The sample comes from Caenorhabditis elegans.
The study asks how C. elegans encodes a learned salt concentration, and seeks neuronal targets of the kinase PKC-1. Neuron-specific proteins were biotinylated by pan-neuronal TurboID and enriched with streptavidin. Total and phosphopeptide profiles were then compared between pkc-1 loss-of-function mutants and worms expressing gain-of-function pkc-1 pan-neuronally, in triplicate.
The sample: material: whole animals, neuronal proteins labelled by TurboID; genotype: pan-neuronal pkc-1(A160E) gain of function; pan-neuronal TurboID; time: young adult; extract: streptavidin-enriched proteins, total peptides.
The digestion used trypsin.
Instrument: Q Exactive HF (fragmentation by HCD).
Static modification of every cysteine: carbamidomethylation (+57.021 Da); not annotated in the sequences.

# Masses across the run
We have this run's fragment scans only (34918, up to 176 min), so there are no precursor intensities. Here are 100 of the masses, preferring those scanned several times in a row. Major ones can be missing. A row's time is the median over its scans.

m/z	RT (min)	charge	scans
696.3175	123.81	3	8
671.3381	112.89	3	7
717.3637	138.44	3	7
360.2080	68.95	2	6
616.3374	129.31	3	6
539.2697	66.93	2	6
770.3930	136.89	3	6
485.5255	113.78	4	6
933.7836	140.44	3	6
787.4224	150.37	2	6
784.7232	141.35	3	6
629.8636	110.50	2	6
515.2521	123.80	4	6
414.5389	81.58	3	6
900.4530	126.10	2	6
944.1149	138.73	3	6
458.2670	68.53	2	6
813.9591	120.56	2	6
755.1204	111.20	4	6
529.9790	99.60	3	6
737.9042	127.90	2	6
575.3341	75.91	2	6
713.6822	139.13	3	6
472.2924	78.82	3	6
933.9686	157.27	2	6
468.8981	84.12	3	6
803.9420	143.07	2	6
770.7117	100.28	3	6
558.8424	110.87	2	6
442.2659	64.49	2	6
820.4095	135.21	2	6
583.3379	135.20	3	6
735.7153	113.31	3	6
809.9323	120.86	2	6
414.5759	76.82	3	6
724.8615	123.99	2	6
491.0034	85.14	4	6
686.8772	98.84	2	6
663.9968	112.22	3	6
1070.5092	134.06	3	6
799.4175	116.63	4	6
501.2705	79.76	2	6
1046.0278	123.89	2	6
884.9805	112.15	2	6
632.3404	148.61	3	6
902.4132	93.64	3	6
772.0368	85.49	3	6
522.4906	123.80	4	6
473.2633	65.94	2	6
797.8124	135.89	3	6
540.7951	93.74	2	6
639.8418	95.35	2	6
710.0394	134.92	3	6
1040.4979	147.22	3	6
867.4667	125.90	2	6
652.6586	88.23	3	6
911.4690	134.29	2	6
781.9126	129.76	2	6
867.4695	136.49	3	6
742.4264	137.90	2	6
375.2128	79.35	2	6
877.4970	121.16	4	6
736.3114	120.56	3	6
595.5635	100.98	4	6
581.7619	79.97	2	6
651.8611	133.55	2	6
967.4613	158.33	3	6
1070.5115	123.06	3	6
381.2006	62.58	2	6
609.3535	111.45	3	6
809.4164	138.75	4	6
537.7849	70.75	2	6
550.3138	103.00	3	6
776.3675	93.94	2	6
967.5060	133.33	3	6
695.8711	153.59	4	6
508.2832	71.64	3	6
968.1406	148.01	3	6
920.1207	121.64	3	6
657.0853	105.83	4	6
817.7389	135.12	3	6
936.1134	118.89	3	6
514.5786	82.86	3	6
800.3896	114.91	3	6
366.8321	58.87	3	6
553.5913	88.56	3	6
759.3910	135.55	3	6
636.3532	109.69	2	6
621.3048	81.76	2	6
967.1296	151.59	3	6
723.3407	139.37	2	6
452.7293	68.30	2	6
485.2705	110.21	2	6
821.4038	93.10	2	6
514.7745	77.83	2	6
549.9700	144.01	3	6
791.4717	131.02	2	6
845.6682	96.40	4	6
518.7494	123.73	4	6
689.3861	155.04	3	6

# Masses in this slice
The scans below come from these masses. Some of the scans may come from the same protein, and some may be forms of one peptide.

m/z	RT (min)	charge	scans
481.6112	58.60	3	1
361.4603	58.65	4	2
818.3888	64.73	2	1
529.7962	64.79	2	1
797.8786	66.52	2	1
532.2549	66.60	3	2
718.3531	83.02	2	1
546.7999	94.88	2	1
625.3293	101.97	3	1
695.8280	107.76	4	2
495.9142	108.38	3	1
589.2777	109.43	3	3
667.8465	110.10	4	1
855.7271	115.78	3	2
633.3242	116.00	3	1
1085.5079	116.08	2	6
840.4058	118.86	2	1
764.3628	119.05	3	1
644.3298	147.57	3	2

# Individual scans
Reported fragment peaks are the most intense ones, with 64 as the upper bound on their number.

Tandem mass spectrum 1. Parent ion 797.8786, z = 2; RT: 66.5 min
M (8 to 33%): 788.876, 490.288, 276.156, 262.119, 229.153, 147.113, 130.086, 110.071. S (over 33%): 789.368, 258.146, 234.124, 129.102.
Matches:
1. NFGDHYNKETLEK	very likely, 90%
Assigned peaks: 110.071: imm H, 129.102: y1-H2O, 130.086: y1-NH3, 147.113: y1, 234.124: a2, 258.146: y2-H2O, 262.119: b2, 276.156: y2, 490.288: y4, 788.876: precursor-H2O 2+, 789.368: precursor-NH3 2+

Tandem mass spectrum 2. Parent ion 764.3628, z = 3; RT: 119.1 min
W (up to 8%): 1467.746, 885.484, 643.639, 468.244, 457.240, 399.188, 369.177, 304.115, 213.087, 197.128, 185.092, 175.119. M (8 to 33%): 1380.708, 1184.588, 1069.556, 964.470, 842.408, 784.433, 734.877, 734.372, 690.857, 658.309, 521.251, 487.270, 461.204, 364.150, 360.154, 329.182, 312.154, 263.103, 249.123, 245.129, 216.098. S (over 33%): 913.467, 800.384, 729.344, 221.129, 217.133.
Matches:
1. TFDPFSESPVDGVIAAHCSVR	near certain, 99%
Assigned peaks: 175.119: y1, 185.092: internal SP, 197.128: internal PV, 213.087: internal DP, 217.133: internal PF-CO, 221.129: a2, 245.129: internal PF, 249.123: b2, 263.103: internal FD, 304.115: internal SES, 312.154: internal PVD, 360.154: internal FDP, 364.150: b3, 369.177: internal PVDG, 399.188: internal SPVD, 457.240: y8 2+, 461.204: b4, 468.244: internal PVDGV, 521.251: y4, 658.309: y5, 690.857: y13 2+, 729.344: y6, 734.372: y14 2+, 734.877: y14 2+ isotope, 800.384: y7, 842.408: y16 2+, 913.467: y8, 964.470: y18 2+, 1069.556: y10, 1184.588: y11, 1380.708: y13, 1467.746: y14
Probably mixed in: TNLAMLTPTVPGWK/2 at m/z 764.91, with 216.098: b2, 329.182: b3, 487.270: y4, 784.433: y7, 885.484: y8

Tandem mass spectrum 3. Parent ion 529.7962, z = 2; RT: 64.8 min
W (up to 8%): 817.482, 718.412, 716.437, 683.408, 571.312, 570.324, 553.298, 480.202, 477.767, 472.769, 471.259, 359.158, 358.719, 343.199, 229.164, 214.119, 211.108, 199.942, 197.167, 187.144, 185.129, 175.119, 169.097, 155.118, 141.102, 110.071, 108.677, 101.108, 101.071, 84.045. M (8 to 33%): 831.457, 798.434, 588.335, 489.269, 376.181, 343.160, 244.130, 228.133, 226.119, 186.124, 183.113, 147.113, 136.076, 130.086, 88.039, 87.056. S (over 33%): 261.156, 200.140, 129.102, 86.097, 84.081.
Matches:
1. NLDKVIDNK	near certain, 99%
Assigned peaks: 84.081: imm K-NH3, 86.097: imm L/I, 87.056: a1, 88.039: imm D, 101.108: imm K, 129.102: y1-H2O, 130.086: y1-NH3, 147.113: y1, 200.140: a2, 211.108: b2-NH3, 228.133: b2, 244.130: y2-NH3, 261.156: y2, 343.160: b3, 343.199: internal DKV, 358.719: y6 2+, 359.158: y3-NH3, 376.181: y3, 471.259: b4, 472.769: y8 2+, 489.269: y4, 553.298: b5-NH3, 570.324: b5, 571.312: y5-NH3, 588.335: y5, 683.408: b6, 716.437: y6, 798.434: b7, 831.457: y7

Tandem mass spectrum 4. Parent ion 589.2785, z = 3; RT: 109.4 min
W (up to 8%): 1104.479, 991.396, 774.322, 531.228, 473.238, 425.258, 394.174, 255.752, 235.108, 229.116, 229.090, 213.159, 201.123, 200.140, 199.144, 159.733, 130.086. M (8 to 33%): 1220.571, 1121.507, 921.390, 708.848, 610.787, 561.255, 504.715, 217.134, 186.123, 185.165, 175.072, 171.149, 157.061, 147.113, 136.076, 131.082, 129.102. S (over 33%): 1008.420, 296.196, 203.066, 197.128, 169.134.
Matches:
1. SDFPVVLSFENHCSK	near certain, 99%
Assigned peaks: 129.102: y1-H2O, 130.086: y1-NH3, 147.113: y1, 169.134: internal PV-CO, 171.149: internal VV-CO, 175.072: a2, 185.165: internal VL-CO, 197.128: internal PV, 199.144: internal VV, 201.123: internal LS, 203.066: b2, 213.159: internal VL, 235.108: internal SF, 296.196: internal PVV, 394.174: y3, 504.715: y8 2+, 531.228: y4, 561.255: y9 2+, 610.787: y10 2+, 708.848: y12 2+, 774.322: y6, 921.390: y7, 991.396: y8-NH3, 1008.420: y8, 1104.479: y9-NH3, 1121.507: y9, 1220.571: y10

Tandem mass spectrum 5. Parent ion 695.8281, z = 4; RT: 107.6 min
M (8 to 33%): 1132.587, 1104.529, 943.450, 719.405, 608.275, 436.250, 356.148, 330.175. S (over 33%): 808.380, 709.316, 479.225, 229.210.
Matches:
1. SKGFGFVCFEKPEEATSAVTEMNSK	toss-up, 60%
Assigned peaks: 330.175: y3-H2O, 356.148: internal PEE, 479.225: y4, 608.275: y5, 709.316: y6, 808.380: y7

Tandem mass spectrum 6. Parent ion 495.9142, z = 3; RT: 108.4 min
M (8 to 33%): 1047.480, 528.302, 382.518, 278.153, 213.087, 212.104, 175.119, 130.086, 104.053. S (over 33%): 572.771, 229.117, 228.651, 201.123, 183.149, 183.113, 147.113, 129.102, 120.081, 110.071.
Matches:
1. EVLPDMCLHLMK	near certain, 99%
Assigned peaks: 104.053: imm M, 110.071: imm H, 129.102: y1-H2O, 130.086: y1-NH3, 147.113: y1, 201.123: a2, 213.087: internal PD, 229.117: b2, 278.153: y2, 528.302: y4, 572.771: y9 2+, 1047.480: y8

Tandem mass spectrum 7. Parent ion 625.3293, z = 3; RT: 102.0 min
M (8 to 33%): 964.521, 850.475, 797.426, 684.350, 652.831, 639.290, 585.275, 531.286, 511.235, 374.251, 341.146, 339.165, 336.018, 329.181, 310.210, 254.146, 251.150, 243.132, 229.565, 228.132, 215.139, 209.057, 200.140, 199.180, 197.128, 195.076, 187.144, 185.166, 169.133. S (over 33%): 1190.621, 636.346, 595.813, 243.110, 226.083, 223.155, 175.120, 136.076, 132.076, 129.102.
Matches:
1. NQLTINPENTIFDAKR	near certain, 99%
Assigned peaks: 175.120: y1, 187.144: internal LT-CO, 197.128: internal LT-H2O, 200.140: internal AK, 215.139: internal LT, 226.083: b2-NH3, 228.132: internal IN, 243.110: b2, 329.181: internal TIN, 339.165: b3-NH3, 341.146: internal NPE, 374.251: y3, 595.813: y10 2+, 636.346: y5, 652.831: y11 2+, 850.475: y7, 964.521: y8, 1190.621: y10

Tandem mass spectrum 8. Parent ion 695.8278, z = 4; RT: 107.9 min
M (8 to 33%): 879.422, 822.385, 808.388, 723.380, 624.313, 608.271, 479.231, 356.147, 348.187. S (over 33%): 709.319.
Matches:
1. SKGFGFVCFEKPEEATSAVTEMNSK	very likely, 90%
Assigned peaks: 348.187: y3, 356.147: internal PEE, 479.231: y4, 608.271: y5, 624.313: b6, 709.319: y6, 723.380: b7, 808.388: y7, 879.422: y8

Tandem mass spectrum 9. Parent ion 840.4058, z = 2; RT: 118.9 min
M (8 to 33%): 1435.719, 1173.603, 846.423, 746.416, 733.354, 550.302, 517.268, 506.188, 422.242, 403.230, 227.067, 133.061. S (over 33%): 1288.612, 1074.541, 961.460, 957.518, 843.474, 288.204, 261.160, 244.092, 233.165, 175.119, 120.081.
Matches:
1. FLMSDENPPVFLDR	near certain, 99%
Assigned peaks: 120.081: imm F, 175.119: y1, 233.165: a2, 244.092: internal EN, 261.160: b2, 403.230: y3, 422.242: y7 2+, 550.302: y4, 746.416: y6, 843.474: y7, 957.518: y8, 1288.612: y11

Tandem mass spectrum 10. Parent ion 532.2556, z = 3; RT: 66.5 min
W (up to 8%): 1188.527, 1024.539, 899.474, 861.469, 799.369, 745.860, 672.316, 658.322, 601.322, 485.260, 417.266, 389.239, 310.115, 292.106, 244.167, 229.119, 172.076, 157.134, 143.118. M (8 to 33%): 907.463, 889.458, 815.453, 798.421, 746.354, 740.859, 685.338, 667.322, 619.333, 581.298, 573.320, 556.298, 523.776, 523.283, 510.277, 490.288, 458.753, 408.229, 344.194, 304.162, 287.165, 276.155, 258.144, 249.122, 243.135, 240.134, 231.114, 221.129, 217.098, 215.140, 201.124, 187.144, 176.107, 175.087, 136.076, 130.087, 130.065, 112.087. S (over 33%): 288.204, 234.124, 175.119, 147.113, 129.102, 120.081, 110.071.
The same neutral mass as scan 1, in a different charge state and at about the same time. The peaks in common include scan 1's y1, y2 and y4.
Matches:
1. NFGDHYNKETLEK	near certain, 99%
Assigned peaks: 110.071: imm H, 120.081: imm F, 129.102: y1-H2O, 130.087: y1-NH3, 136.076: imm Y, 147.113: y1, 187.144: internal TL-CO, 215.140: internal TL, 234.124: a2, 243.135: internal LE, 258.144: y2-H2O, 276.155: y2, 310.115: internal GDH, 389.239: y3, 490.288: y4, 581.298: y9 2+, 601.322: y5-H2O, 619.333: y5, 658.322: y11-H2O 2+, 667.322: y11 2+, 740.859: y12 2+, 861.469: y7, 1024.539: y8

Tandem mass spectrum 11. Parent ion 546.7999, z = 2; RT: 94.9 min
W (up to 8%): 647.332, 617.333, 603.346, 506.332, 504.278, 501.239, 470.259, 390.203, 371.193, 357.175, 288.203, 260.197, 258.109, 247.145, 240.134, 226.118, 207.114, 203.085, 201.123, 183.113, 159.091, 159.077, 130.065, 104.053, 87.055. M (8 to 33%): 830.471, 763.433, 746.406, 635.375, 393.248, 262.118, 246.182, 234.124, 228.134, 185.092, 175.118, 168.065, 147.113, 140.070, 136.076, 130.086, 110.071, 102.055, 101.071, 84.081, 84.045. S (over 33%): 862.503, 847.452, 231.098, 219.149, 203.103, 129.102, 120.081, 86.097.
Matches:
1. TEVQELFVK	near certain, 99%
Assigned peaks: 84.045: imm E-H2O, 84.081: imm K-NH3, 86.097: imm L/I, 101.071: imm Q, 102.055: imm E, 120.081: imm F, 129.102: y1-H2O, 130.086: y1-NH3, 147.113: y1, 203.103: a2, 219.149: internal FV-CO, 228.134: internal VQ, 231.098: b2, 246.182: y2, 247.145: internal FV, 258.109: internal QE, 357.175: internal EVQ, 371.193: internal QEL, 390.203: internal ELF, 393.248: y3, 470.259: internal VQEL, 506.332: y4, 635.375: y5, 746.406: y6-NH3, 763.433: y6, 862.503: y7

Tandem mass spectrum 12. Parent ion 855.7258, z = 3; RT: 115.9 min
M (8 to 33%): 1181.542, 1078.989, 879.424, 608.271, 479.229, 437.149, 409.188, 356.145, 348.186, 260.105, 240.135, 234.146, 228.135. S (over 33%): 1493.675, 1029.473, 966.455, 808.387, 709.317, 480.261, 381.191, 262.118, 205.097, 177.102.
Relative to scan 8, the neutral mass is about 215.13 Da lighter. The peaks in common include that scan's y3, y4, y5, y6, y7 and y8. Shifted by that mass: scan 8's b6 to 409.188 (b4 here).
Matches:
1. GFGFVCFEKPEEATSAVTEMNSK	near certain, 99%
Assigned peaks: 177.102: a2, 205.097: b2, 234.146: y2, 260.105: internal VC, 262.118: b3, 348.186: y3, 356.145: internal PEE, 381.191: a4, 409.188: b4, 437.149: internal CFE, 479.229: y4, 608.271: y5, 709.317: y6, 808.387: y7, 879.424: y8, 966.455: y9, 1029.473: y18 2+, 1078.989: y19 2+, 1493.675: y14

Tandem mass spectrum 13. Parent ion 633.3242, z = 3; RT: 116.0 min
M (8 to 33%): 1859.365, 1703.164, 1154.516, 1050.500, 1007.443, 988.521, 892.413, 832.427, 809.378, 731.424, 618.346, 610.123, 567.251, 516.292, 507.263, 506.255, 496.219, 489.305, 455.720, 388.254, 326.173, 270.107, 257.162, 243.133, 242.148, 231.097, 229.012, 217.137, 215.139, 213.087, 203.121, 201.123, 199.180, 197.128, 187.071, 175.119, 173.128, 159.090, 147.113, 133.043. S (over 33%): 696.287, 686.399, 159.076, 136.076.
Matches:
1. HGDSVAELTEQLETLQK	near certain, 99%
Assigned peaks: 147.113: y1, 257.162: y2-H2O, 388.254: y3, 455.720: b9 2+, 489.305: y4, 496.219: b5, 567.251: b6, 618.346: y5, 696.287: b7, 731.424: y6, 809.378: b8, 892.413: b9-H2O, 988.521: y8

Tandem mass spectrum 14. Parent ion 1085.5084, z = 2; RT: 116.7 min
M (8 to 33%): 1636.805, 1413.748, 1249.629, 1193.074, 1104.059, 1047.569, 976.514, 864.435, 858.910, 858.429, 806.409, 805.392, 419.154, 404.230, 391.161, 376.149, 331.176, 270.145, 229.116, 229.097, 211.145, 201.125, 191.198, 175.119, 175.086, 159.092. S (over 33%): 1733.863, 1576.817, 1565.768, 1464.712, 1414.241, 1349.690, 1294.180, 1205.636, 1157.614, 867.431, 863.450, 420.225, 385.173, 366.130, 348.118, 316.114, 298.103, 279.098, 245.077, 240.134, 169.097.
Matches: none found

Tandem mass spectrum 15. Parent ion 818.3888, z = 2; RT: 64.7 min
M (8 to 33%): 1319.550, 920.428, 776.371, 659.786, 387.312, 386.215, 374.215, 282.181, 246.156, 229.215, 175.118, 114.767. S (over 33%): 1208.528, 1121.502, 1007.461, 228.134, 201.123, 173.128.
Matches:
1. VTVQSNSGSCEIQAR	near certain, 99%
Assigned peaks: 173.128: a2, 175.118: y1, 201.123: b2, 228.134: internal VQ, 246.156: y2, 282.181: b3-H2O, 374.215: y3, 659.786: y12-H2O 2+, 776.371: y6, 920.428: y8, 1007.461: y9, 1121.502: y10, 1208.528: y11, 1319.550: y12-NH3

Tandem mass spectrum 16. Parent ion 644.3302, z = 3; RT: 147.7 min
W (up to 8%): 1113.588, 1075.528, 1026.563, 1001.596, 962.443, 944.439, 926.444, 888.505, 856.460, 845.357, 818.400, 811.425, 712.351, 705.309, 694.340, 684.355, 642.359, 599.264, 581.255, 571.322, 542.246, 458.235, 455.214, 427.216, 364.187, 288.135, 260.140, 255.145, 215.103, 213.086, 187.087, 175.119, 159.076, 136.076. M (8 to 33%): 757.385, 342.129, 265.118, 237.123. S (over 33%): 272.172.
Matches:
1. TYVPDELSGLVDALADPR	near certain, 99%
Assigned peaks: 136.076: imm Y, 175.119: y1, 213.086: internal PD, 215.103: internal VD, 237.123: a2, 255.145: y2-NH3, 265.118: b2, 272.172: y2, 342.129: internal PDE, 364.187: b3, 455.214: internal PDEL, 458.235: y4, 542.246: internal PDELS, 571.322: y5, 599.264: internal PDELSG, 642.359: y6, 705.309: b6, 757.385: y7, 818.400: b7, 856.460: y8, 944.439: b9-H2O, 962.443: b9, 1026.563: y10, 1075.528: b10, 1113.588: y11

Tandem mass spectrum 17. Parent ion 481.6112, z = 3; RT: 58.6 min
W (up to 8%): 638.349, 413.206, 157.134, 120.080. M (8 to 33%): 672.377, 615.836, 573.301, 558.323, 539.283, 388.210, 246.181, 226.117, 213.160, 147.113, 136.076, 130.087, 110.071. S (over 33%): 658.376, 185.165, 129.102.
Matches:
1. VIDKSNKPSVEVK	near certain, 99%
Assigned peaks: 129.102: y1-H2O, 130.087: y1-NH3, 147.113: y1, 185.165: a2, 213.160: b2, 246.181: y2, 413.206: internal PSVE, 558.323: y10 2+, 615.836: y11 2+, 658.376: y6, 672.377: y12 2+

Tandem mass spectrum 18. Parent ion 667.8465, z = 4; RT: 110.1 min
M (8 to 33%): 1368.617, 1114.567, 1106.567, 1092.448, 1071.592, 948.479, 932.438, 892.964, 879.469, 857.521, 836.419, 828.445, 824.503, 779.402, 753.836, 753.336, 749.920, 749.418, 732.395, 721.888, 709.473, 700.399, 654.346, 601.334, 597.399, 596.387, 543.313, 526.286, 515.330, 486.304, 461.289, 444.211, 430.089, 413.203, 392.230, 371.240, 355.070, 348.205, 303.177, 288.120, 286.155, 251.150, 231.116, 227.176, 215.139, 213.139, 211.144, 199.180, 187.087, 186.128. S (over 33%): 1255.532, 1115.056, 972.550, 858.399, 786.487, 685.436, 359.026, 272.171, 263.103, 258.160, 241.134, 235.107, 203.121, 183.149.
Matches:
1. VMPISDLQINDTEEMKDLPKPVR	very likely, 90%
Assigned peaks: 203.121: a2, 231.116: b2, 371.240: y3, 596.387: y5, 709.473: y6, 721.888: y12 2+, 779.402: y13 2+, 824.503: y7, 836.419: y14 2+, 892.964: y15 2+, 948.479: y16-NH3 2+, 1114.567: y19 2+

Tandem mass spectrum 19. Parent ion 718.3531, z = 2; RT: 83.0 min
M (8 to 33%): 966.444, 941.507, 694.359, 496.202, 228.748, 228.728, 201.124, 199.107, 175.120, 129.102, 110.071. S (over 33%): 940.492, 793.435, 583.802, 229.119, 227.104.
Matches:
1. (-17.03)-QSAPEFVNYNKR	very likely, 90%
Assigned peaks: 175.120: y1, 199.107: internal PE-CO, 227.104: internal PE, 496.202: b5, 583.802: y9 2+, 694.359: y5, 793.435: y6, 940.492: y7

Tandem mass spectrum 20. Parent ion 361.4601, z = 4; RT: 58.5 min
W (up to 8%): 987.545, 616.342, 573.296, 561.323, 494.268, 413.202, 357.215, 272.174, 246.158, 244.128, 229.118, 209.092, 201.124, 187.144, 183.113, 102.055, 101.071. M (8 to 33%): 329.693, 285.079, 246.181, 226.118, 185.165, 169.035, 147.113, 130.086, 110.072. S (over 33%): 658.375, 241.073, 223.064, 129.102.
Same neutral mass as scan 17, in a different charge state and at about the same time. Recurring here: scan 17's y1, y2 and y6.
Matches:
1. VIDKSNKPSVEVK	very likely, 90%
Assigned peaks: 102.055: imm E, 129.102: y1-H2O, 130.086: y1-NH3, 147.113: y1, 185.165: a2, 246.181: y2, 329.693: y6 2+, 357.215: y3-H2O, 413.202: internal PSVE, 494.268: y9 2+, 561.323: y5, 658.375: y6, 987.545: y9

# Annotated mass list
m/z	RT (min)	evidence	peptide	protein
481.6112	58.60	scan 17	VIDKSNKPSVEVK	hsp-3
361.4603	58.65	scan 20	VIDKSNKPSVEVK	hsp-3
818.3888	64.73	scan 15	VTVQSNSGSCEIQAR	hrg-11.3
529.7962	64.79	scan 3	NLDKVIDNK	pab-1
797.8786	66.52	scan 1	NFGDHYNKETLEK	pab-1
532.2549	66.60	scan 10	NFGDHYNKETLEK	pab-1
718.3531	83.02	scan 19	(-17.03)-QSAPEFVNYNKR	egl-8
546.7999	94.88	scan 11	TEVQELFVK	egl-8
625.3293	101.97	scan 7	NQLTINPENTIFDAKR	hsp-3 (or a close relative)
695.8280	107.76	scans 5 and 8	SKGFGFVCFEKPEEATSAVTEMNSK	pab-1
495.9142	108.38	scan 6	EVLPDMCLHLMK	npp-13
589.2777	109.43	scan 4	SDFPVVLSFENHCSK	egl-8
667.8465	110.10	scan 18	VMPISDLQINDTEEMKDLPKPVR	sec-24.1
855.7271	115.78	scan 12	GFGFVCFEKPEEATSAVTEMNSK	pab-1
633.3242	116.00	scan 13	HGDSVAELTEQLETLQK	myo-3
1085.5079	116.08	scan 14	no label	-
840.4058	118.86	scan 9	FLMSDENPPVFLDR	egl-8
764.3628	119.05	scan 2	TFDPFSESPVDGVIAAHCSVR	egl-8
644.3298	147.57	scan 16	TYVPDELSGLVDALADPR	egl-8

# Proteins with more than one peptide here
- Scans 1, 3, 8, 10 and 12: 4 peptides of Polyadenylate-binding protein (pab-1, Q9U302). These scans cover residues 126-134, 219-231 and 356-380 of its 646 residues. Scan 5 may belong here too.
- Scans 2, 4, 9, 11, 16 and 19: 6 peptides of 1-phosphatidylinositol 4,5-bisphosphate phosphodiesterase beta egl-8 (egl-8, G5EBH0). These scans cover residues 248-256, 322-335, 428-442, 799-810, 879-899 and 1016-1033 of its 1431 residues.
- Scans 7, 17 and 20: 2 peptides of Heat shock 70 kDa protein C (hsp-3, P27420). These scans cover residues 88-103 and 125-137 of its 661 residues. 1 of the peptides could also come from a close relative.